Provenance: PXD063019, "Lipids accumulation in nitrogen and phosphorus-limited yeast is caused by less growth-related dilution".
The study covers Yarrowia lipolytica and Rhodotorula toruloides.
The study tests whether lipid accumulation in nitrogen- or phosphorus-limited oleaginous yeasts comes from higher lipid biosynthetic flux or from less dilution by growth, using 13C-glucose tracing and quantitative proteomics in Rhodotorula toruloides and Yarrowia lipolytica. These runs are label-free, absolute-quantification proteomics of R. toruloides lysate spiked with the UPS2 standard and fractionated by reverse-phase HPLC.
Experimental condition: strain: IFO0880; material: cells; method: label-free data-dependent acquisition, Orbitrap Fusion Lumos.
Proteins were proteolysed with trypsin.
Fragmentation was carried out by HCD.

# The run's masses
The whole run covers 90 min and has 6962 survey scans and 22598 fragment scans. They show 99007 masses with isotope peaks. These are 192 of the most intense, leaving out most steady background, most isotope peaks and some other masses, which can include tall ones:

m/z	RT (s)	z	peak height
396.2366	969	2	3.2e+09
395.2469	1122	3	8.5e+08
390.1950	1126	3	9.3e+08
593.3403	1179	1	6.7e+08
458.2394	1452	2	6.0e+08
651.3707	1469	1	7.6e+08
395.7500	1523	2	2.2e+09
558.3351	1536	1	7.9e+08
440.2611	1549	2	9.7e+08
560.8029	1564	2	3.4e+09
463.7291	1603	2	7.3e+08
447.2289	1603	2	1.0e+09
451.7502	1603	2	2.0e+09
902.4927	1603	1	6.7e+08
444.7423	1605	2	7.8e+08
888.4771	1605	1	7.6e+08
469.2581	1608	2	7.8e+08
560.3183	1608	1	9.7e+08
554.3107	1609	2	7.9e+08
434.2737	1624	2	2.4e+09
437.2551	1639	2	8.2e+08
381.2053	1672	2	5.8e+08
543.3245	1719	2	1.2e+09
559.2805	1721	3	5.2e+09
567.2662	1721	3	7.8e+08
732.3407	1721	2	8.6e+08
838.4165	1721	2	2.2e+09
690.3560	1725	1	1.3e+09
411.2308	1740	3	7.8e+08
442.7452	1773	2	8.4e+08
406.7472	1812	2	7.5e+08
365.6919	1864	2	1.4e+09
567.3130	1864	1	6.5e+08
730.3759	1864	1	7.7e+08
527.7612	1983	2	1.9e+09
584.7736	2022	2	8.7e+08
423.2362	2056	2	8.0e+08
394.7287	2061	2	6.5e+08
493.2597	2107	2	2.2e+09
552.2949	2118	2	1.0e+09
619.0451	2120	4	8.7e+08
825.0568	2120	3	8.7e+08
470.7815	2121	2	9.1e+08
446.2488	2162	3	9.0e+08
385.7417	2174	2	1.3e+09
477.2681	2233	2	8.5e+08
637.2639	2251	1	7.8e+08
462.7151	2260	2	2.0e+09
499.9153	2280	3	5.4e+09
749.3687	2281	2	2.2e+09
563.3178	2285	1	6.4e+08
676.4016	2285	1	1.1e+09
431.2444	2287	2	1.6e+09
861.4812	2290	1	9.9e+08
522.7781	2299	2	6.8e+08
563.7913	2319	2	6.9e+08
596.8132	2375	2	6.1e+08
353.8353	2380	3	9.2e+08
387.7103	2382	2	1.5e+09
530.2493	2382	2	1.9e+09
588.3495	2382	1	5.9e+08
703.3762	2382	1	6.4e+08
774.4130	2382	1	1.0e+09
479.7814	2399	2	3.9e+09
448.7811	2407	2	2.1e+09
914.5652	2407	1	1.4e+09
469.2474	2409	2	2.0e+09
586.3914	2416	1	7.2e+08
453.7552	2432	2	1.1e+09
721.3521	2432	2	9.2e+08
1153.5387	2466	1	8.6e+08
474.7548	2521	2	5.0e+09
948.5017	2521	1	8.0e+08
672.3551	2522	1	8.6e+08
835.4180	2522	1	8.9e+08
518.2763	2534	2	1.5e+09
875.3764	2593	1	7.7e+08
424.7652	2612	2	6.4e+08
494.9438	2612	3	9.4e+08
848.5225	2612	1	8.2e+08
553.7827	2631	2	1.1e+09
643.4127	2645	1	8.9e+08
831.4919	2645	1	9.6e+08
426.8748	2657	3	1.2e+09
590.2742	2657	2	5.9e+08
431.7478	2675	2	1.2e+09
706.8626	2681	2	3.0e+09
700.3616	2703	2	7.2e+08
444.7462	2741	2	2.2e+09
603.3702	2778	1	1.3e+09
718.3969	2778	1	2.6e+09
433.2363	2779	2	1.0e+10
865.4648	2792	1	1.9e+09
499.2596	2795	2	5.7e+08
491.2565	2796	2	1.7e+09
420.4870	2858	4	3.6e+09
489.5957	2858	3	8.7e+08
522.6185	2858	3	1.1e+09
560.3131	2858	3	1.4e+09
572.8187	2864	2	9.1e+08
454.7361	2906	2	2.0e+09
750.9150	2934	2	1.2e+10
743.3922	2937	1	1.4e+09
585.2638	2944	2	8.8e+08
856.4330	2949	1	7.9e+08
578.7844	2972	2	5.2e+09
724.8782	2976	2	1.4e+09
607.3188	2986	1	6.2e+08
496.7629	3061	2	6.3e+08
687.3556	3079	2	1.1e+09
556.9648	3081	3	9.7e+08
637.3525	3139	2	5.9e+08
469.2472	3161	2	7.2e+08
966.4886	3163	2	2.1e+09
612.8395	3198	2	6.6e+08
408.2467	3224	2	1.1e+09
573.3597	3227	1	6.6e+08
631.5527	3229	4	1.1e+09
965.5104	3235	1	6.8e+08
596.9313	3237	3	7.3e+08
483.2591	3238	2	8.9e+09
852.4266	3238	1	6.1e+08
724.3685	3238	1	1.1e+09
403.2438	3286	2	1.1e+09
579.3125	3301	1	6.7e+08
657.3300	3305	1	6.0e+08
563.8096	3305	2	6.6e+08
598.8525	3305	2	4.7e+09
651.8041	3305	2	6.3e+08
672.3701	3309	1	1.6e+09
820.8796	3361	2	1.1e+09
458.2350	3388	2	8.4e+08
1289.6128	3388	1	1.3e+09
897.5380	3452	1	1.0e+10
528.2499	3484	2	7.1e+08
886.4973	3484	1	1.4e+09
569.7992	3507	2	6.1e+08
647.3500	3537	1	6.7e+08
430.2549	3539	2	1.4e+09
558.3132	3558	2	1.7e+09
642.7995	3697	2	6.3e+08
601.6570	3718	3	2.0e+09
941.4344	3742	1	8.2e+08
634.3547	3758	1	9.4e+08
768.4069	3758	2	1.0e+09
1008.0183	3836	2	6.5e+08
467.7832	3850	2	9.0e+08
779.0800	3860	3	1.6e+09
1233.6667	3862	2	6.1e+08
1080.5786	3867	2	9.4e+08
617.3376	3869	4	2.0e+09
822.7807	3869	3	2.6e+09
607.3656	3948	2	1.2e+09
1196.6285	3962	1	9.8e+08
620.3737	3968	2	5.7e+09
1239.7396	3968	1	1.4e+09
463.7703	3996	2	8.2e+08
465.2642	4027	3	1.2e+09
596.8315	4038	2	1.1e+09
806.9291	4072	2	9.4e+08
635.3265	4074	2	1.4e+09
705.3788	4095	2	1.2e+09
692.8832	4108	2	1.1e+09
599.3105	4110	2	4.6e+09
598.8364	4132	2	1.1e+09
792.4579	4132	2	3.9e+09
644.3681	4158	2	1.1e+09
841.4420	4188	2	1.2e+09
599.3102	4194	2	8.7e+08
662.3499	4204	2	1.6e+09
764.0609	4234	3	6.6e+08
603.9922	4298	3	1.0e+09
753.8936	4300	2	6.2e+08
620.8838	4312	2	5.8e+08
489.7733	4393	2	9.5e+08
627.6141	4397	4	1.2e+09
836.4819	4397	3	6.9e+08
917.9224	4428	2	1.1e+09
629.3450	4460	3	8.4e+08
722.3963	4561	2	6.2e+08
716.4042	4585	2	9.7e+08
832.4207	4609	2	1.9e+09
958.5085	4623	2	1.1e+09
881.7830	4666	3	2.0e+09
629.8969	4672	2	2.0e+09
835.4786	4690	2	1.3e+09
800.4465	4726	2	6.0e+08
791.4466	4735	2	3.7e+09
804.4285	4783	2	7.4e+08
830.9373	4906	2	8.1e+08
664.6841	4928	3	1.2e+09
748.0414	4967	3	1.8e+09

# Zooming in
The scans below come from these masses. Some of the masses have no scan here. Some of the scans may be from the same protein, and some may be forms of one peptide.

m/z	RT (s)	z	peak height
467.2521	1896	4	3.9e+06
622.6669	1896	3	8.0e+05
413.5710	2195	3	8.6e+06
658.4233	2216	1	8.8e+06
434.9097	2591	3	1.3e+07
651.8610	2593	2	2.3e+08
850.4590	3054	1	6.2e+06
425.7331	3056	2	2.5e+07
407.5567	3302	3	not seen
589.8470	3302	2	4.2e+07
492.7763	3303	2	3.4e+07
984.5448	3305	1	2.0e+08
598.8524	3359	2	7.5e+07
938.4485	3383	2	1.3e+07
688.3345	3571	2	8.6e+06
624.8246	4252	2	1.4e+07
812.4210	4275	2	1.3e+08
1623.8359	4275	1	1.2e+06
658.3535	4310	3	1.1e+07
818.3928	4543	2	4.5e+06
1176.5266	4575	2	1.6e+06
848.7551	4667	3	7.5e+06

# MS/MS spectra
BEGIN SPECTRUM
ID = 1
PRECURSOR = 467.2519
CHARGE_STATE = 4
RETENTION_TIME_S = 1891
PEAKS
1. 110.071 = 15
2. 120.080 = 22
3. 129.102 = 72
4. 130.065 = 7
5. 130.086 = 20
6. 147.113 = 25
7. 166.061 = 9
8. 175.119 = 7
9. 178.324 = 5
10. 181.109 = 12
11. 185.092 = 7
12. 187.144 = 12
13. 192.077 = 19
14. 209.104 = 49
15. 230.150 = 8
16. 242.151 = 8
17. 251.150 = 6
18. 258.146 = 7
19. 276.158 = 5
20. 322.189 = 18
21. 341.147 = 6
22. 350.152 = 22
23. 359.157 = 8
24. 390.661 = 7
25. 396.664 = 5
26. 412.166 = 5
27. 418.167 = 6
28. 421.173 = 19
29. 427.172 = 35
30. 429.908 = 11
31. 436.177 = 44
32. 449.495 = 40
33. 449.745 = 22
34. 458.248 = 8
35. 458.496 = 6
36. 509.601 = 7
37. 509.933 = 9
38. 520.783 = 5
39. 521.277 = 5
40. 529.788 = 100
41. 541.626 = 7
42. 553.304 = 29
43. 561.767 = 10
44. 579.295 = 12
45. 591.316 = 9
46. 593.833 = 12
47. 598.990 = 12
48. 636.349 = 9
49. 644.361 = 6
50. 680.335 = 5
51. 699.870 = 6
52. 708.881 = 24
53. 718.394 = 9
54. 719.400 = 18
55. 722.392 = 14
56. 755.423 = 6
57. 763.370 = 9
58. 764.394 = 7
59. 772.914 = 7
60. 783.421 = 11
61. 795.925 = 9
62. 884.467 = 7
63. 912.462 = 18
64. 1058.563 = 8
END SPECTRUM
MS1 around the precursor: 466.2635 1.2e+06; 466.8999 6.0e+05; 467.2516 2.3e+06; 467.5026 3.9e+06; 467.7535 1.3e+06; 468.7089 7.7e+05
Likeliest peptide: AHLQETKPDRVPAFEK
How sure: 99%
Annotated peaks: 147.113 = y1 | 276.158 = y2 | 591.316 = y5 | 1058.563 = y9 | 529.788 = y9++ | 593.833 = y10++ | 644.361 = y11++ | 429.908 = y11+++ | 708.881 = y12++ | 772.914 = y13++ | 553.304 = y14+++ | 598.990 = y15+++ | 449.495 = y15++++ | 209.104 = b2 | 322.189 = b3 | 579.295 = b5 | 680.335 = b6 | 458.248 = b12+++ | 722.392 = b13++ | 795.925 = b14++ | 129.102 = y1-H2O | 130.086 = y1-NH3 | 258.146 = y2-H2O | 520.783 = y9-H2O++ | 521.277 = y9-NH3++ | 699.870 = y12-H2O++ | 764.394 = y13-NH3++ | 181.109 = a2 | 230.150 = internal TK | 242.151 = internal LQ | 251.150 = internal HL | 341.147 = internal QET-H2O | 359.157 = internal QET | 636.349 = internal PDRVPA | 110.071 = imm H | 120.080 = imm F | 449.745 = y15++++ isotope

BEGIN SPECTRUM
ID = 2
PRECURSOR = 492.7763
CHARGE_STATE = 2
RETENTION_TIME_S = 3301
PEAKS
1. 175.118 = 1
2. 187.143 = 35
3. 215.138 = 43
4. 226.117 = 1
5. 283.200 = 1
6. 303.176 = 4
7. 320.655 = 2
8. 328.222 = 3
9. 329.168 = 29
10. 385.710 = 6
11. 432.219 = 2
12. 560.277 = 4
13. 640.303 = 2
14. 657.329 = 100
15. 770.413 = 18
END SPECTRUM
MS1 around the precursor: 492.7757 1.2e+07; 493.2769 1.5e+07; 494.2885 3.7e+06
Likeliest peptide: TLIPQEQR
How sure: 99%
Annotated peaks: 175.118 = y1 | 303.176 = y2 | 432.219 = y3 | 560.277 = y4 | 657.329 = y5 | 329.168 = y5++ | 770.413 = y6 | 385.710 = y6++ | 215.138 = b2 | 328.222 = b3 | 640.303 = y5-NH3 | 320.655 = y5-NH3++ | 187.143 = a2 | 226.117 = internal PQ

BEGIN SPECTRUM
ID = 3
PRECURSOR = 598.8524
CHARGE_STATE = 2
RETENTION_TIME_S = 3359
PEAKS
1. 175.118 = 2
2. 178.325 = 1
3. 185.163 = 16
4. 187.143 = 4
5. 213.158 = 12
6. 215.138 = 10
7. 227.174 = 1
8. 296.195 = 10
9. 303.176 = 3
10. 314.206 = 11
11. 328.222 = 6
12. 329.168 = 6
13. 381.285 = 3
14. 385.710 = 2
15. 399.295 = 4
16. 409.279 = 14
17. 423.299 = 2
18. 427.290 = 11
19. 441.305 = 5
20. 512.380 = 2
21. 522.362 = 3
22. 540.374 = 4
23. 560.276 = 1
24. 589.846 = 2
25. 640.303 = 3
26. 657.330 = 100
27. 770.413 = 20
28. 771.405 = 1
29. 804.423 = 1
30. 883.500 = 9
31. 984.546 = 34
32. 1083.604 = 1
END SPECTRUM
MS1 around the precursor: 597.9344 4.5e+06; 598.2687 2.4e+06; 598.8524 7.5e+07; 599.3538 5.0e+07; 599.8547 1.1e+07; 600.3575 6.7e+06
Against scan 2, this peptide measures about 212.15 Da heavier. Recurring here: that scan's y1, y2, y4, y5, y5++, y6 and y6++. Shifted by that mass: that scan's b2 to 427.290 (b4 here), b3 to 540.374 (b5 here).
Likeliest peptide: LVTLIPQEQR
How sure: 99%
Annotated peaks: 175.118 = y1 | 303.176 = y2 | 560.276 = y4 | 657.330 = y5 | 329.168 = y5++ | 770.413 = y6 | 385.710 = y6++ | 883.500 = y7 | 984.546 = y8 | 1083.604 = y9 | 213.158 = b2 | 314.206 = b3 | 427.290 = b4 | 540.374 = b5 | 640.303 = y5-NH3 | 296.195 = b3-H2O | 409.279 = b4-H2O | 522.362 = b5-H2O | 185.163 = a2 | 399.295 = a4 | 512.380 = a5 | 589.846 = precursor-H2O++ | 187.143 = internal TL-CO | 215.138 = internal TL | 227.174 = internal LI | 328.222 = internal TLI

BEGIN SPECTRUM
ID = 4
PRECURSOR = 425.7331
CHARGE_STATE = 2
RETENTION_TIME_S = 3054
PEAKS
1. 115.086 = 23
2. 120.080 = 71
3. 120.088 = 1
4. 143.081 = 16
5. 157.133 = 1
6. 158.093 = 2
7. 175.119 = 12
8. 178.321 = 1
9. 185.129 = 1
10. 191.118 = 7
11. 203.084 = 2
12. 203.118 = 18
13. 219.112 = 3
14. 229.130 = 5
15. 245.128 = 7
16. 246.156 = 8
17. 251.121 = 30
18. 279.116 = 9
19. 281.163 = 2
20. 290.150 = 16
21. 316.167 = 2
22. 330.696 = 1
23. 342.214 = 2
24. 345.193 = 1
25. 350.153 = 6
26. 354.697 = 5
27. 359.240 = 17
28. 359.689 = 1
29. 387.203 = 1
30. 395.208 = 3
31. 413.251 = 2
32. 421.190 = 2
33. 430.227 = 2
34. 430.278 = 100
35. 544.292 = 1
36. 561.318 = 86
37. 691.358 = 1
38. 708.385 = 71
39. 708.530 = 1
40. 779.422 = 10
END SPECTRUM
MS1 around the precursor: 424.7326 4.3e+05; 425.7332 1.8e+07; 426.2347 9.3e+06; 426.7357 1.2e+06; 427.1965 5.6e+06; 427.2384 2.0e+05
Likeliest peptide: AAFMALAR
How sure: 99%
Annotated peaks: 175.119 = y1 | 246.156 = y2 | 359.240 = y3 | 430.278 = y4 | 561.318 = y5 | 281.163 = y5++ | 708.385 = y6 | 354.697 = y6++ | 779.422 = y7 | 143.081 = b2 | 290.150 = b3 | 421.190 = b4 | 158.093 = y1-NH3 | 229.130 = y2-NH3 | 342.214 = y3-NH3 | 413.251 = y4-NH3 | 544.292 = y5-NH3 | 691.358 = y6-NH3 | 115.086 = a2 | 157.133 = internal AL-CO | 185.129 = internal AL | 191.118 = internal AF-CO | 203.084 = internal MA | 219.112 = internal AF | 251.121 = internal FM-CO | 279.116 = internal FM | 316.167 = internal MAL | 350.153 = internal AFM | 387.203 = internal MALA | 120.080 = imm F

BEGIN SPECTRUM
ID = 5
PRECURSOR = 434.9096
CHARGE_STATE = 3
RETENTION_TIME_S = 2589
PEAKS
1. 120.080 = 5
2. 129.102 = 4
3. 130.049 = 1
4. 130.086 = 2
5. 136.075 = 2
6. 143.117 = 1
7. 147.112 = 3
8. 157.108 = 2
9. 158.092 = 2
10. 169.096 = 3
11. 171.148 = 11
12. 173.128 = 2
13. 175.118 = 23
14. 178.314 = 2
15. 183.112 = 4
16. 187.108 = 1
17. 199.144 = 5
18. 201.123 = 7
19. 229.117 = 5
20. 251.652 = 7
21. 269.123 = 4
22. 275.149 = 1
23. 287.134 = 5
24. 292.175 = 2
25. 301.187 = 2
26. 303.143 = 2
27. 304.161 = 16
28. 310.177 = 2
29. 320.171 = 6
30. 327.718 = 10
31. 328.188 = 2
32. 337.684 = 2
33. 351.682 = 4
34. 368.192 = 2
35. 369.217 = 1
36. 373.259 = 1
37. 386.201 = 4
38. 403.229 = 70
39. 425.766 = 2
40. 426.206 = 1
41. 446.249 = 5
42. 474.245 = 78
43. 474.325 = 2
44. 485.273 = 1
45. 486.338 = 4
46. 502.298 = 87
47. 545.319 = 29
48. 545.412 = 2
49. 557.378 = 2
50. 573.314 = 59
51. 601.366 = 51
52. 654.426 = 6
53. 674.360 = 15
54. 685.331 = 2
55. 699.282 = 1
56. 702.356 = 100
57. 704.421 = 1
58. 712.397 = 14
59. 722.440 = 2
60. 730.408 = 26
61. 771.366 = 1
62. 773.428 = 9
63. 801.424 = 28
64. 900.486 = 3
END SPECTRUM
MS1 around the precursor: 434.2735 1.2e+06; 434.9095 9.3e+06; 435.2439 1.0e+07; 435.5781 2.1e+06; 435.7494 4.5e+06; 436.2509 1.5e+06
Likeliest peptide: RYPGVEVVVER
How sure: 99%
Annotated peaks: 175.118 = y1 | 304.161 = y2 | 403.229 = y3 | 502.298 = y4 | 251.652 = y4++ | 601.366 = y5 | 301.187 = y5++ | 730.408 = y6 | 320.171 = b2 | 474.245 = b4 | 573.314 = b5 | 702.356 = b6 | 351.682 = b6++ | 801.424 = b7 | 900.486 = b8 | 157.108 = y1-H2O | 158.092 = y1-NH3 | 287.134 = y2-NH3 | 386.201 = y3-NH3 | 485.273 = y4-NH3 | 712.397 = y6-H2O | 303.143 = b2-NH3 | 685.331 = b6-NH3 | 292.175 = a2 | 446.249 = a4 | 545.319 = a5 | 674.360 = a6 | 773.428 = a7 | 171.148 = internal VV-CO | 199.144 = internal VV | 201.123 = internal VE-CO | 229.117 = internal VE | 310.177 = internal VEV-H2O | 328.188 = internal VEV | 136.075 = imm Y

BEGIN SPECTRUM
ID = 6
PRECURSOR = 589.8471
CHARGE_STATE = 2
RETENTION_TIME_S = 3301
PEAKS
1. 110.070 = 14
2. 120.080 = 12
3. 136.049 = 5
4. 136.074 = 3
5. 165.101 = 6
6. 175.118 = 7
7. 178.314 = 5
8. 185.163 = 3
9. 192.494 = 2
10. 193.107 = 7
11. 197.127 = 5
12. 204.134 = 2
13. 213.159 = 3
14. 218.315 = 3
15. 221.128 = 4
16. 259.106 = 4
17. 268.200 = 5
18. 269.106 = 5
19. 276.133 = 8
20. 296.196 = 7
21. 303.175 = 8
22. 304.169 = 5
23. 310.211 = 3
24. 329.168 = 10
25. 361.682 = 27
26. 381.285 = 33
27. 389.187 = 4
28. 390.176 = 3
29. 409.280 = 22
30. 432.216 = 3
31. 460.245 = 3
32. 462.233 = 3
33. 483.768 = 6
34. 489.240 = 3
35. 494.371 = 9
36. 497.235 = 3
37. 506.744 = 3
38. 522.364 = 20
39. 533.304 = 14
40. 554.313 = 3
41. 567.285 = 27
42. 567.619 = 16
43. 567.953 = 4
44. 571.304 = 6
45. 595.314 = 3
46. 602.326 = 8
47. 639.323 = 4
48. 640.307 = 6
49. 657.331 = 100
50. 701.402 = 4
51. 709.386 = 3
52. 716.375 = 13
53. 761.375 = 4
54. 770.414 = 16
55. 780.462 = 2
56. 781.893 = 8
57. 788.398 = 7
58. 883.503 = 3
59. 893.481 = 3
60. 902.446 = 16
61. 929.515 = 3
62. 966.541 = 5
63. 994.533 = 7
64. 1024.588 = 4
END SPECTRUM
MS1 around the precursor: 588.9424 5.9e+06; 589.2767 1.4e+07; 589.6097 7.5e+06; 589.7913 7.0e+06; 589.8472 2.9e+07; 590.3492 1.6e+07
Relative to scan 3, this peptide measures about 18.01 Da lighter. The peaks in common include that scan's b2, y1, y2, y5, y5++, y6 and y7. Moved by the same mass: that scan's b3 to 296.196, b4 to 409.280, b5 to 522.364, y8 to 966.541.
Likeliest peptide: LVT(-18.01)LIPQEQR
How sure: 90%
Annotated peaks: 175.118 = y1 | 303.175 = y2 | 432.216 = y3 | 657.331 = y5 | 329.168 = y5++ | 770.414 = y6 | 883.503 = y7 | 966.541 = y8 | 483.768 = y8++ | 533.304 = y9++ | 213.159 = b2 | 296.196 = b3 | 409.280 = b4 | 522.364 = b5 | 639.323 = y5-H2O | 640.307 = y5-NH3 | 185.163 = a2 | 268.200 = a3 | 381.285 = a4 | 494.371 = a5 | 197.127 = internal T(-18.01)L | 310.211 = internal T(-18.01)LI

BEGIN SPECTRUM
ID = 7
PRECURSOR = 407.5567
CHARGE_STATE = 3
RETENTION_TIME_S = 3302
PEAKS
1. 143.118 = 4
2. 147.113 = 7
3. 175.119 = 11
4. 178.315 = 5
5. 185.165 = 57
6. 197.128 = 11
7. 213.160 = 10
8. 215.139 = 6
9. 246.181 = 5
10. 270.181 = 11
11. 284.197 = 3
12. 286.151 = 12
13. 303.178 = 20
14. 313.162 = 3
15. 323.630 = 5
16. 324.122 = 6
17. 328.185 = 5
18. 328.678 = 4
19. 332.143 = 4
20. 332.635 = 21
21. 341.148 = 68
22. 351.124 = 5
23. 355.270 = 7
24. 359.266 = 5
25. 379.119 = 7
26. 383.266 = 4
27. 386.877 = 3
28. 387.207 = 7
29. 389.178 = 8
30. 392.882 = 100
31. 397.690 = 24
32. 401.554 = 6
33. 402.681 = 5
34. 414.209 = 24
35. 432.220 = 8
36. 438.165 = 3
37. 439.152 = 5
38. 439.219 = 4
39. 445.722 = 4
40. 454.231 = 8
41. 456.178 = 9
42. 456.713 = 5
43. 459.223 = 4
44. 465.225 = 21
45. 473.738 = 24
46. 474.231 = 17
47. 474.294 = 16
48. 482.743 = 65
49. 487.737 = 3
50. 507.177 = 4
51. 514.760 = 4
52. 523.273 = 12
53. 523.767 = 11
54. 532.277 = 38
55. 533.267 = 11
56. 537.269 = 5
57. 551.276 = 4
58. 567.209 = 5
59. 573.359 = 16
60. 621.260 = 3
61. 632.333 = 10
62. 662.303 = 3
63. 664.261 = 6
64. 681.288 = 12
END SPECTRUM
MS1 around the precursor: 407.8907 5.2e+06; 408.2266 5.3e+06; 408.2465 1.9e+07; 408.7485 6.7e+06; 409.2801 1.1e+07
Against scan 3, the neutral mass is about 23.96 Da heavier. The peaks in common include scan 3's b2, y1 and y2. Shifted by that mass, divided by the ion's charge: that scan's y5 to 681.288, y5++ to 341.148, y6++ to 397.690.
Likeliest peptide: LVTLIPQEQR plus an aluminium ion in place of three protons (+23.958 Da), site not determined
How sure: 90%
Annotated peaks: 175.119 = y1 | 303.178 = y2 | 456.178 = y3 | 681.288 = y5 | 341.148 = y5++ | 397.690 = y6++ | 454.231 = y7++ | 213.160 = b2 | 286.151 = y2-NH3 | 438.165 = y3-H2O | 439.152 = y3-NH3 | 567.209 = y4-NH3 | 664.261 = y5-NH3 | 332.143 = y5-H2O++ | 332.635 = y5-NH3++ | 389.178 = y6-NH3++ | 445.722 = y7-NH3++ | 185.165 = a2 | 401.554 = precursor-H2O+++ | 379.119 = internal PQE(+23.96) | 507.177 = internal PQE(+23.96)Q

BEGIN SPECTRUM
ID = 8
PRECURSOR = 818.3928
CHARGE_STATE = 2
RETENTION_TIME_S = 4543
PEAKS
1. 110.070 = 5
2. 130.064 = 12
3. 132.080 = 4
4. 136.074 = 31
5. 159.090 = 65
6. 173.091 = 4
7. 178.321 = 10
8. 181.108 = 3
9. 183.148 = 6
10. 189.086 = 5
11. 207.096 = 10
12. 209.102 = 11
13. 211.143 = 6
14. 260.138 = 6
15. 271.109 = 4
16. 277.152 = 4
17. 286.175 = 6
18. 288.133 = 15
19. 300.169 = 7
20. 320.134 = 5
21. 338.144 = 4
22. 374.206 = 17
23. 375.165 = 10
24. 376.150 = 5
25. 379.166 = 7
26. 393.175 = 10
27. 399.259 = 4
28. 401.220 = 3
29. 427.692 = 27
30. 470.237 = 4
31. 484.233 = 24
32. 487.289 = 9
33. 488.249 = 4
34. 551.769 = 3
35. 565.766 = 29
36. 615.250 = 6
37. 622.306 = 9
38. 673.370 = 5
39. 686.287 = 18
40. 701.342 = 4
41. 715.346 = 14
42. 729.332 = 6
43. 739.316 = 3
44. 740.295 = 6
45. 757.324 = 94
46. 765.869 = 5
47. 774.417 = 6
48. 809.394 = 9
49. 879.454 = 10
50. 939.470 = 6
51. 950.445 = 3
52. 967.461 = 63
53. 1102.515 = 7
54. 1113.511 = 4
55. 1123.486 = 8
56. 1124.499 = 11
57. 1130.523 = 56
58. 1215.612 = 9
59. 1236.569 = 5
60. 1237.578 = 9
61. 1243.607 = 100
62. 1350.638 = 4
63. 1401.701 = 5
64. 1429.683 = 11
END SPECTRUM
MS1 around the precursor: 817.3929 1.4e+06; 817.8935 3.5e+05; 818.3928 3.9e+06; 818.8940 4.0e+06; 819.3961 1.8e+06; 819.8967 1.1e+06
Likeliest peptide: HAEYNAAPIYLWTS
How sure: 99%
Annotated peaks: 207.096 = y2 | 393.175 = y3 | 879.454 = y7 | 209.102 = b2 | 338.144 = b3 | 615.250 = b5 | 686.287 = b6 | 757.324 = b7 | 379.166 = b7++ | 427.692 = b8++ | 967.461 = b9 | 484.233 = b9++ | 1130.523 = b10 | 565.766 = b10++ | 1243.607 = b11 | 622.306 = b11++ | 1429.683 = b12 | 715.346 = b12++ | 765.869 = b13++ | 189.086 = y2-H2O | 375.165 = y3-H2O | 488.249 = y4-H2O | 320.134 = b3-H2O | 739.316 = b7-H2O | 740.295 = b7-NH3 | 181.108 = a2 | 729.332 = a7 | 939.470 = a9 | 1215.612 = a11 | 183.148 = internal PI-CO | 211.143 = internal PI | 260.138 = internal WT-CO | 277.152 = internal IY | 288.133 = internal WT | 300.169 = internal LW | 374.206 = internal PIY | 401.220 = internal LWT | 487.289 = internal PIYL | 673.370 = internal PIYLW | 774.417 = internal PIYLWT | 110.070 = imm H | 136.074 = imm Y | 159.090 = imm W

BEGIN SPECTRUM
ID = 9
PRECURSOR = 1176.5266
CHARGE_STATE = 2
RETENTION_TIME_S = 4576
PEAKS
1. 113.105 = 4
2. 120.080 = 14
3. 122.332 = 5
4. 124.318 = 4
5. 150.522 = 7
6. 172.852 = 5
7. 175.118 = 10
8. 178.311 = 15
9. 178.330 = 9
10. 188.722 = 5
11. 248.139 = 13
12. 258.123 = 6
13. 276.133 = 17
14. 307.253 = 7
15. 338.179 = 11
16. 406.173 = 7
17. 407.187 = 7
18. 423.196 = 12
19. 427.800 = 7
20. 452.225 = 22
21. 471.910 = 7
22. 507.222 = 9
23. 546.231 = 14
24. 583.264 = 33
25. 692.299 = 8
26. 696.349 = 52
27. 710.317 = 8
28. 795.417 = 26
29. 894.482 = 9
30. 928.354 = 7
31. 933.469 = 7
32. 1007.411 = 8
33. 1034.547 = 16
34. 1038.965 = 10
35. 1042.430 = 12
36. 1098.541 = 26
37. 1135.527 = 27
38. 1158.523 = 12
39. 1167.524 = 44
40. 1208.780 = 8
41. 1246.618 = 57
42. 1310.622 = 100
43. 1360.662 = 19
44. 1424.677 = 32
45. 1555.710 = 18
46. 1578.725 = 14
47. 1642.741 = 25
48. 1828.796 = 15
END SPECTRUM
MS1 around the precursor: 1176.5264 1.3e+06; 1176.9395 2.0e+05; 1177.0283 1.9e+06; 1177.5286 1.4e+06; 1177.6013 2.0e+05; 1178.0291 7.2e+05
Likeliest peptide: QFFTGESMNPDGM(+15.99)VVLMNYR
How sure: 99%
Annotated peaks: 175.118 = y1 | 338.179 = y2 | 452.225 = y3 | 583.264 = y4 | 696.349 = y5 | 795.417 = y6 | 894.482 = y7 | 1098.541 = y9 | 1310.622 = y11 | 1424.677 = y12 | 1555.710 = y13 | 1642.741 = y14 | 1828.796 = y16 | 1038.965 = y18++ | 276.133 = b2 | 423.196 = b3 | 710.317 = b6 | 1042.430 = b9 | 1034.547 = y9-CH4SO | 1246.618 = y11-CH4SO | 1360.662 = y12-CH4SO | 258.123 = b2-H2O | 406.173 = b3-NH3 | 507.222 = b4-NH3 | 692.299 = b6-H2O | 248.139 = a2 | 1167.524 = precursor-H2O++ | 120.080 = imm F

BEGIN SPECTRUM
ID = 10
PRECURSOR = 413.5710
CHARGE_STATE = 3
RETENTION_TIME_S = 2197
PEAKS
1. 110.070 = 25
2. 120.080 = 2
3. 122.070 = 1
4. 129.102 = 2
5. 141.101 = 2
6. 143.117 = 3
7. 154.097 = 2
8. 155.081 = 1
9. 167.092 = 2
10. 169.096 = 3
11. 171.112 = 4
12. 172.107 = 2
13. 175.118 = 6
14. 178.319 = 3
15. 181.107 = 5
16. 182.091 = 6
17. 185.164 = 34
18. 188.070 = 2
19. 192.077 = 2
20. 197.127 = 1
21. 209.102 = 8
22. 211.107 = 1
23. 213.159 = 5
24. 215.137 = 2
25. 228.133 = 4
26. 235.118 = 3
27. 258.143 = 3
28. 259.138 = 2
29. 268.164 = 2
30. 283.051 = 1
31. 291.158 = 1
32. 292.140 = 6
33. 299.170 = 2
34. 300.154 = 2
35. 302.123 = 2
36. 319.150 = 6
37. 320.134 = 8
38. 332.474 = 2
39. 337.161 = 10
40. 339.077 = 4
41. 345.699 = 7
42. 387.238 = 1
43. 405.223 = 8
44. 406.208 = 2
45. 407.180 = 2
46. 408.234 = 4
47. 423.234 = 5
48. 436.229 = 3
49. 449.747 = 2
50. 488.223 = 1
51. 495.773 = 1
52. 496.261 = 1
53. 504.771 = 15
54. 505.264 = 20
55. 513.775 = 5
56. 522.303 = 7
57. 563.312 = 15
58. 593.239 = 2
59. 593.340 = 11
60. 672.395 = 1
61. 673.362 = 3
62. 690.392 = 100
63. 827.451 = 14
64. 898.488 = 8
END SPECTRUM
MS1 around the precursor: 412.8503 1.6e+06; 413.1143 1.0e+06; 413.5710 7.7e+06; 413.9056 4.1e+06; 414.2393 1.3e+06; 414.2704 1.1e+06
Likeliest peptide: LVQAHPAVFTR
How sure: 99%
Annotated peaks: 175.118 = y1 | 423.234 = y3 | 522.303 = y4 | 593.340 = y5 | 690.392 = y6 | 345.699 = y6++ | 827.451 = y7 | 898.488 = y8 | 449.747 = y8++ | 513.775 = y9++ | 563.312 = y10++ | 213.159 = b2 | 259.138 = y2-NH3 | 405.223 = y3-H2O | 406.208 = y3-NH3 | 673.362 = y6-NH3 | 504.771 = y9-H2O++ | 505.264 = y9-NH3++ | 185.164 = a2 | 141.101 = internal PA-CO | 143.117 = internal AV-CO | 169.096 = internal PA | 171.112 = internal AV | 181.107 = internal AH-CO | 209.102 = internal AH | 228.133 = internal VQ | 235.118 = internal HP | 268.164 = internal PAV | 299.170 = internal VQA | 337.161 = internal QAH | 436.229 = internal VQAH | 110.070 = imm H | 120.080 = imm F

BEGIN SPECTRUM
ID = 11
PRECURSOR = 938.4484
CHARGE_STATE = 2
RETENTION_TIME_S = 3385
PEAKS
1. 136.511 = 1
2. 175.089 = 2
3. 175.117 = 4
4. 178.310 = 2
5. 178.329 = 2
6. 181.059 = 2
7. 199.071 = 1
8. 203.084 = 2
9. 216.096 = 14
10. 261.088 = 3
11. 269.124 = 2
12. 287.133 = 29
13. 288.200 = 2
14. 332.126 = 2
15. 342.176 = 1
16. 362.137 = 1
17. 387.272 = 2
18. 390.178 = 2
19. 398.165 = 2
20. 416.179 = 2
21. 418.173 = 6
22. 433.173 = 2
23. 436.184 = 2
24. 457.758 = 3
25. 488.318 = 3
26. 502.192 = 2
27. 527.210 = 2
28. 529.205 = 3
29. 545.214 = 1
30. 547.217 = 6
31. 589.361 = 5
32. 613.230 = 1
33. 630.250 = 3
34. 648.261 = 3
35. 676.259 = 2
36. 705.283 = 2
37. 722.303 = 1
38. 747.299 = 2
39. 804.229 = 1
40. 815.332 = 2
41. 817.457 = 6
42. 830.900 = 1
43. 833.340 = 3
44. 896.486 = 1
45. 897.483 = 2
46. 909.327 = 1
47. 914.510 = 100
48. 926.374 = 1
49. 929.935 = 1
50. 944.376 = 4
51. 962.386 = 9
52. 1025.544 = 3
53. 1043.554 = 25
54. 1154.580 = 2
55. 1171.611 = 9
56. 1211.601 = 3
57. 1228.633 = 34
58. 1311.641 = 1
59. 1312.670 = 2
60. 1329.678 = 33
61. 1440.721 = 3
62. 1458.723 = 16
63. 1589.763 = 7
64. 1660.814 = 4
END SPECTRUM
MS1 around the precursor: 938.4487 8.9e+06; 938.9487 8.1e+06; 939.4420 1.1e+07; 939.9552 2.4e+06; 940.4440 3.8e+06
Likeliest peptide: SQAMETGQEPPMTTVLR
How sure: 99%
Annotated peaks: 175.117 = y1 | 288.200 = y2 | 387.272 = y3 | 488.318 = y4 | 589.361 = y5 | 817.457 = y7 | 914.510 = y8 | 457.758 = y8++ | 1043.554 = y9 | 1171.611 = y10 | 1228.633 = y11 | 1329.678 = y12 | 1458.723 = y13 | 1589.763 = y14 | 1660.814 = y15 | 830.900 = y15++ | 216.096 = b2 | 287.133 = b3 | 418.173 = b4 | 547.217 = b5 | 648.261 = b6 | 705.283 = b7 | 833.340 = b8 | 962.386 = b9 | 897.483 = y8-NH3 | 1025.544 = y9-H2O | 1154.580 = y10-NH3 | 1211.601 = y11-NH3 | 1440.721 = y13-H2O | 199.071 = b2-NH3 | 269.124 = b3-H2O | 529.205 = b5-H2O | 630.250 = b6-H2O | 815.332 = b8-H2O | 944.376 = b9-H2O | 390.178 = a4 | 929.935 = precursor-NH3++ | 175.089 = internal AM-CO | 203.084 = internal AM | 261.088 = internal ME | 332.126 = internal AME | 362.137 = internal MET | 416.179 = internal ETGQ | 433.173 = internal AMET

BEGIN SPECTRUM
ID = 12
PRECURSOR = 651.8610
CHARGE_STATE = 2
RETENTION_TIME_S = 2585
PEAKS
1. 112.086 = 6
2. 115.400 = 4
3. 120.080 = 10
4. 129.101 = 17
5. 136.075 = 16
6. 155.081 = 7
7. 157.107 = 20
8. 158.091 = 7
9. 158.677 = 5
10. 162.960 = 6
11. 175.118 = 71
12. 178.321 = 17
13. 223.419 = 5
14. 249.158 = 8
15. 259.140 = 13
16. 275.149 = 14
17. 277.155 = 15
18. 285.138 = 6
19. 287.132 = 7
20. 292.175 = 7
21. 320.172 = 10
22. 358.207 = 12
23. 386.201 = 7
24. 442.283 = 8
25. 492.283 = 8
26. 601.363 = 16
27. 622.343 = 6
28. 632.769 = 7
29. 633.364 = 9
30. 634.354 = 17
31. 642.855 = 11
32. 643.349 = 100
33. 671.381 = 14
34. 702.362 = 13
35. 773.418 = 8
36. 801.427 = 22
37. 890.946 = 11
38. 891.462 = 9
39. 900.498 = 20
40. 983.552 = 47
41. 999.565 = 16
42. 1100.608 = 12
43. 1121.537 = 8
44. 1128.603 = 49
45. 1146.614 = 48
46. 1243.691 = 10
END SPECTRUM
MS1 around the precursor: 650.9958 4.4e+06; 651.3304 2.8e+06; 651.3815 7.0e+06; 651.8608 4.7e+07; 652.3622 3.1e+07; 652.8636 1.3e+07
The same neutral mass as scan 5, in a different charge state and at about the same time. The peaks in common include that scan's b2, b6, b7, b8, y1 and y5.
Likeliest peptide: RYPGVEVVVER
How sure: 99%
Annotated peaks: 175.118 = y1 | 601.363 = y5 | 983.552 = y9 | 492.283 = y9++ | 1146.614 = y10 | 320.172 = b2 | 702.362 = b6 | 801.427 = b7 | 900.498 = b8 | 999.565 = b9 | 1128.603 = b10 | 157.107 = y1-H2O | 158.091 = y1-NH3 | 287.132 = y2-NH3 | 386.201 = y3-NH3 | 292.175 = a2 | 1100.608 = a10 | 642.855 = precursor-H2O++ | 643.349 = precursor-NH3++ | 155.081 = internal PG | 112.086 = imm R-NH3 | 136.075 = imm Y

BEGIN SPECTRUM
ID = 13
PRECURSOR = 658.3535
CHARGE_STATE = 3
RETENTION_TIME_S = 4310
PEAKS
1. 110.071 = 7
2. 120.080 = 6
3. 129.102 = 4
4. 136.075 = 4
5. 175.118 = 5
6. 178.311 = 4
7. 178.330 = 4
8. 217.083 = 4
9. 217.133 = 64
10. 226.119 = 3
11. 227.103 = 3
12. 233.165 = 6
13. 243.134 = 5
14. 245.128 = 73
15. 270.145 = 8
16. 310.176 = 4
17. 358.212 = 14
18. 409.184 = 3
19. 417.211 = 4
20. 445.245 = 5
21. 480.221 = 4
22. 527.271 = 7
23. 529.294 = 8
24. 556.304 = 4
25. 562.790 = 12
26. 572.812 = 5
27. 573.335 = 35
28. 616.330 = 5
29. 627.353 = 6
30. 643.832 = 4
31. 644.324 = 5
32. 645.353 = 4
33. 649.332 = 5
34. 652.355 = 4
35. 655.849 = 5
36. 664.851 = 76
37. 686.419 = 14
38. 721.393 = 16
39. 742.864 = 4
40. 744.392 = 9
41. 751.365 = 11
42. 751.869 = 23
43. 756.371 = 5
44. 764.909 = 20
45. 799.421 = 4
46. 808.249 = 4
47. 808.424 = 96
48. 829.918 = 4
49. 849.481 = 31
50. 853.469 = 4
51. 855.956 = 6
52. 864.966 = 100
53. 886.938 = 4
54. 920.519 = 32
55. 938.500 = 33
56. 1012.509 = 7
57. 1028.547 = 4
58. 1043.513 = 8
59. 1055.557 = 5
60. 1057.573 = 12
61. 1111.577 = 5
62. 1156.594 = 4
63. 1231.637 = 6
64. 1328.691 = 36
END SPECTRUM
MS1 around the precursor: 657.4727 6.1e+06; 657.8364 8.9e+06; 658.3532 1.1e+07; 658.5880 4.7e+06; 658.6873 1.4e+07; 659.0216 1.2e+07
Likeliest peptide: PFISSLPSSHAYLPSLTR
How sure: 99%
Annotated peaks: 175.118 = y1 | 573.335 = y5 | 686.419 = y6 | 849.481 = y7 | 920.519 = y8 | 1057.573 = y9 | 529.294 = y9++ | 572.812 = y10++ | 1231.637 = y11 | 616.330 = y11++ | 1328.691 = y12 | 664.851 = y12++ | 721.393 = y13++ | 764.909 = y14++ | 808.424 = y15++ | 864.966 = y16++ | 938.500 = y17++ | 245.128 = b2 | 358.212 = b3 | 445.245 = b4 | 527.271 = b10++ | 562.790 = b11++ | 644.324 = b12++ | 556.304 = y5-NH3 | 655.849 = y12-H2O++ | 799.421 = y15-H2O++ | 855.956 = y16-H2O++ | 627.353 = b6-H2O | 217.133 = a2 | 652.355 = precursor-H2O+++ | 409.184 = internal PSSH | 480.221 = internal PSSHA | 110.071 = imm H | 120.080 = imm F | 136.075 = imm Y

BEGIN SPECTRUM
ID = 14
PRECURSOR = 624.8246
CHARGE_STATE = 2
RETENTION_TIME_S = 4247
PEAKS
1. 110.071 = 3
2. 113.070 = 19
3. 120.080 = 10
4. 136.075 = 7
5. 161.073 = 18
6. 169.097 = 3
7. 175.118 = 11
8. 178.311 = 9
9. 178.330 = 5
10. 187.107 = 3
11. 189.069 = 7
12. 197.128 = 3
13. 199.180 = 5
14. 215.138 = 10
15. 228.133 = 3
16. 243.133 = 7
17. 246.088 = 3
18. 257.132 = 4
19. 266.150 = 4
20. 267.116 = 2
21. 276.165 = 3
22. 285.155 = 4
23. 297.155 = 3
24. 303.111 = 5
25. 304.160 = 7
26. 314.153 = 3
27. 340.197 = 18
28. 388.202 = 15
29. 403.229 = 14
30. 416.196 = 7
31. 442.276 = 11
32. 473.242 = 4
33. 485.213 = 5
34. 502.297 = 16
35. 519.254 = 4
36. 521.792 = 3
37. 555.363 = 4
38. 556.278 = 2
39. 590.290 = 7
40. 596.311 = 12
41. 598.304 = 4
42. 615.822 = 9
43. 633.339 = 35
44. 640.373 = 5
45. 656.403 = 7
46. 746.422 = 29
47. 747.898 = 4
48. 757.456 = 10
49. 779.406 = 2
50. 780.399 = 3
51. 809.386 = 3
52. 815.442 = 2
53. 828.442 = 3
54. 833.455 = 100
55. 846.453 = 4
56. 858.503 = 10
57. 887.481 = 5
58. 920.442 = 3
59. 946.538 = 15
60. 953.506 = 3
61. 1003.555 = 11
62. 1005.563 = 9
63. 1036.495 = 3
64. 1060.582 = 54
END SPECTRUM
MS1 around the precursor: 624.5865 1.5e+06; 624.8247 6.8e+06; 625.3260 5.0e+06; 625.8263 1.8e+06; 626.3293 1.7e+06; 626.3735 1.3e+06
Likeliest peptide: GMGGLSLMVVER
How sure: 99%
Annotated peaks: 175.118 = y1 | 304.160 = y2 | 403.229 = y3 | 502.297 = y4 | 633.339 = y5 | 746.422 = y6 | 833.455 = y7 | 946.538 = y8 | 1003.555 = y9 | 1060.582 = y10 | 596.311 = y11++ | 189.069 = b2 | 246.088 = b3 | 303.111 = b4 | 416.196 = b5 | 815.442 = y7-H2O | 521.792 = y10-H2O++ | 485.213 = b6-H2O | 598.304 = b7-H2O | 161.073 = a2 | 388.202 = a5 | 615.822 = precursor-H2O++ | 228.133 = internal GGL

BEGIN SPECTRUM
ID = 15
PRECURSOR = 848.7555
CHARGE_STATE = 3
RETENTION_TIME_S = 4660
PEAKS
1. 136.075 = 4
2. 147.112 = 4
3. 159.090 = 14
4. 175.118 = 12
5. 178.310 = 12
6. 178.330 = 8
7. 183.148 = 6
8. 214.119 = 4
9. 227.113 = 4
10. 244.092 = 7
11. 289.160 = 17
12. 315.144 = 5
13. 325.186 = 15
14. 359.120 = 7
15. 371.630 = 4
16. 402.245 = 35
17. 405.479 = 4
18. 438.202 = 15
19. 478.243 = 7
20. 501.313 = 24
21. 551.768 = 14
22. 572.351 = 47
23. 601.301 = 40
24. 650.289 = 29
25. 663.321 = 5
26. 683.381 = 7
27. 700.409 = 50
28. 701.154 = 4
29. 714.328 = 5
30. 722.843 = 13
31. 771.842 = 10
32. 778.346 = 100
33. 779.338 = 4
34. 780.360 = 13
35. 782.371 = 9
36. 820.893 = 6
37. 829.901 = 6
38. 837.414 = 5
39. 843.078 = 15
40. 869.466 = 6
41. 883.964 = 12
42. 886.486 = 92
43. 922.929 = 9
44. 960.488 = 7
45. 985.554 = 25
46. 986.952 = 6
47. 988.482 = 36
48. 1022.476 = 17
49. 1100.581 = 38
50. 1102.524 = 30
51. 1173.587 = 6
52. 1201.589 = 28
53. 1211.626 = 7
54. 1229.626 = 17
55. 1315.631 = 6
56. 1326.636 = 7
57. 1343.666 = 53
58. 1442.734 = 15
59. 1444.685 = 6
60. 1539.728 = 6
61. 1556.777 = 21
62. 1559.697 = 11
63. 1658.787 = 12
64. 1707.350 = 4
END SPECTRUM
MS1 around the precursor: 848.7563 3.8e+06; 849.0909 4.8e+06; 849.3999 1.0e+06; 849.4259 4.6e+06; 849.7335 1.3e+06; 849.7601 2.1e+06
Likeliest peptide: SRAYGDQPLNVNEDVWQAVLNR
How sure: 99%
Annotated peaks: 175.118 = y1 | 289.160 = y2 | 402.245 = y3 | 501.313 = y4 | 572.351 = y5 | 700.409 = y6 | 886.486 = y7 | 985.554 = y8 | 1100.581 = y9 | 1229.626 = y10 | 1343.666 = y11 | 1442.734 = y12 | 1556.777 = y13 | 883.964 = y15++ | 478.243 = b4 | 650.289 = b6 | 778.346 = b7 | 438.202 = b8++ | 988.482 = b9 | 1102.524 = b10 | 551.768 = b10++ | 1201.589 = b11 | 601.301 = b11++ | 1315.631 = b12 | 1444.685 = b13 | 722.843 = b13++ | 1559.697 = b14 | 780.360 = b14++ | 922.929 = b16++ | 986.952 = b17++ | 1022.476 = b18++ | 683.381 = y6-NH3 | 869.466 = y7-NH3 | 1326.636 = y11-NH3 | 227.113 = b2-NH3 | 714.328 = b13-NH3++ | 771.842 = b14-NH3++ | 960.488 = a9 | 843.078 = precursor-NH3+++ | 214.119 = internal NV | 244.092 = internal DQ | 315.144 = internal WQ | 325.186 = internal PLN | 359.120 = internal NED | 136.075 = imm Y | 159.090 = imm W

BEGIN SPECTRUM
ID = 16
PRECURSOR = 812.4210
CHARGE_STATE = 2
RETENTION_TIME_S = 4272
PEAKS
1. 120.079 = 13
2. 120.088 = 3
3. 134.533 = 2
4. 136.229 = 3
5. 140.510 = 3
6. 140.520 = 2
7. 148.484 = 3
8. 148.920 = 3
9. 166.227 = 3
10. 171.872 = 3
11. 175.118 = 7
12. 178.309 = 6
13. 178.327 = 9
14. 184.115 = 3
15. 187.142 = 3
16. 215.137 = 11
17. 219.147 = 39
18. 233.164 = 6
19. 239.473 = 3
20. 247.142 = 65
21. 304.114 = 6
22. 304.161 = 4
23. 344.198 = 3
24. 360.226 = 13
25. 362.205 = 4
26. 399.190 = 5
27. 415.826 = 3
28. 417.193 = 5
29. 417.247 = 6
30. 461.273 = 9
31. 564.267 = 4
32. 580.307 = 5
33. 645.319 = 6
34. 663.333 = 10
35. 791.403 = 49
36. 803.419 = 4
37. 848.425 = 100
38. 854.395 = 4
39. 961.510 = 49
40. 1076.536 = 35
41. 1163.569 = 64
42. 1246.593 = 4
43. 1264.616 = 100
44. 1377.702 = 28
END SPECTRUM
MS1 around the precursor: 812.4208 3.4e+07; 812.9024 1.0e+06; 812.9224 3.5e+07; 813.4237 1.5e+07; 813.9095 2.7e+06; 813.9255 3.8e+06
Likeliest peptide: VFITSDLGPNYLER
How sure: 99%
Annotated peaks: 175.118 = y1 | 304.161 = y2 | 417.247 = y3 | 580.307 = y4 | 791.403 = y6 | 848.425 = y7 | 961.510 = y8 | 1076.536 = y9 | 1163.569 = y10 | 1264.616 = y11 | 1377.702 = y12 | 247.142 = b2 | 360.226 = b3 | 461.273 = b4 | 663.333 = b6 | 1246.593 = y11-H2O | 645.319 = b6-H2O | 219.147 = a2 | 803.419 = precursor-H2O++ | 187.142 = internal IT-CO | 215.137 = internal IT | 304.114 = internal TSD | 344.198 = internal FIT-H2O | 362.205 = internal FIT | 120.079 = imm F

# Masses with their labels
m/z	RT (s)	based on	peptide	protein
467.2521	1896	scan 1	AHLQETKPDRVPAFEK	Translationally-controlled tumor protein homolog (A0A0K3C766)
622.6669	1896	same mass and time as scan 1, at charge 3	AHLQETKPDRVPAFEK	Translationally-controlled tumor protein homolog (A0A0K3C766)
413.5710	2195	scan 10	LVQAHPAVFTR	Peroxisomal ATPase PEX6 (A0A2S9ZZ64)
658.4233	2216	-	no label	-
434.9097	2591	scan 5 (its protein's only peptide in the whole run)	RYPGVEVVVER	Large ribosomal subunit protein mL43 (A0A0K3CSD2) (rests on one peptide)
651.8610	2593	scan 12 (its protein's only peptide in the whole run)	RYPGVEVVVER	Large ribosomal subunit protein mL43 (A0A0K3CSD2) (rests on one peptide)
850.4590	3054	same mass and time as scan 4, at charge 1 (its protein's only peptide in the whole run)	AAFMALAR	SET domain-containing protein (A0A2T0AC28) (rests on one peptide)
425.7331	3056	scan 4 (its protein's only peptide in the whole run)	AAFMALAR	SET domain-containing protein (A0A2T0AC28) (rests on one peptide)
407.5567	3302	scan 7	LVTLIPQEQR plus an aluminium ion in place of three protons (+23.958 Da), site not determined	Large subunit ribosomal protein L27Ae (A0A511KA12)
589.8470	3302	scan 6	LVT(-18.01)LIPQEQR	Large subunit ribosomal protein L27Ae (A0A511KA12)
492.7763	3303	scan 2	TLIPQEQR	Large subunit ribosomal protein L27Ae (A0A511KA12)
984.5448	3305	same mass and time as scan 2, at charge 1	TLIPQEQR	Large subunit ribosomal protein L27Ae (A0A511KA12)
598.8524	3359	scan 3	LVTLIPQEQR	Large subunit ribosomal protein L27Ae (A0A511KA12)
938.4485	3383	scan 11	SQAMETGQEPPMTTVLR	Peroxisomal ATPase PEX6 (A0A2S9ZZ64)
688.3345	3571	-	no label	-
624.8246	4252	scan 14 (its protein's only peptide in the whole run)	GMGGLSLMVVER	Acyl-CoA dehydrogenase/oxidase, N-terminal and middle domain-containing protein (A0A2T0AF97) (rests on one peptide)
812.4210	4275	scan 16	VFITSDLGPNYLER	BY PROTMAP: gi|472587260|gb|EMS24759.1| heat shock protein Hsp90 [Rhodosporidium toruloides NP11] gi|647401187|emb|CDR47262.1| RHTO0S14e01200g1_1 [Rhodosporidium toruloides] (A0A0K3CAF4)
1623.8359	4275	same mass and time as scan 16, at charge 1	VFITSDLGPNYLER	BY PROTMAP: gi|472587260|gb|EMS24759.1| heat shock protein Hsp90 [Rhodosporidium toruloides NP11] gi|647401187|emb|CDR47262.1| RHTO0S14e01200g1_1 [Rhodosporidium toruloides] (A0A0K3CAF4)
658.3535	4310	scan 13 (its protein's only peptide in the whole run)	PFISSLPSSHAYLPSLTR	Homoserine o-acetyltransferase (A0A511KGP5) (rests on one peptide)
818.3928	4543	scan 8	HAEYNAAPIYLWTS	BY PROTMAP: gi|472587260|gb|EMS24759.1| heat shock protein Hsp90 [Rhodosporidium toruloides NP11] gi|647401187|emb|CDR47262.1| RHTO0S14e01200g1_1 [Rhodosporidium toruloides] (A0A0K3CAF4)
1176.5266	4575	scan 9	QFFTGESMNPDGM(+15.99)VVLMNYR	Translationally-controlled tumor protein homolog (A0A0K3C766)
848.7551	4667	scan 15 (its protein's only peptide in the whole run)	SRAYGDQPLNVNEDVWQAVLNR	Protein MAK16 (A0A0K3CS01) (rests on one peptide)

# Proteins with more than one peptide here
- Scans 1 and 9: 2 peptides of Translationally-controlled tumor protein homolog (FGENESH: predicted gene_1.141, A0A0K3C766). These scans cover residues 96-111 and 128-147 of its 167 residues.
- Scans 2, 3, 6 and 7: 2 peptides of Large subunit ribosomal protein L27Ae (Rt10032_c03g1240, A0A511KA12). These scans cover residues 172-181 of its 241 residues.
- Scans 8 and 16: 2 peptides of BY PROTMAP: gi|472587260|gb|EMS24759.1| heat shock protein Hsp90 [Rhodosporidium toruloides NP11] gi|647401187|emb|CDR47262.1| RHTO0S14e01200g1_1 [Rhodosporidium toruloides] (FGENESH: predicted gene_2.550, A0A0K3CAF4). These scans cover residues 241-254 and 371-384 of its 810 residues.
- Scans 10 and 11: 2 peptides of Peroxisomal ATPase PEX6 (AAT19DRAFT_10571, A0A2S9ZZ64). These scans cover residues 94-104 and 677-693 of its 1243 residues.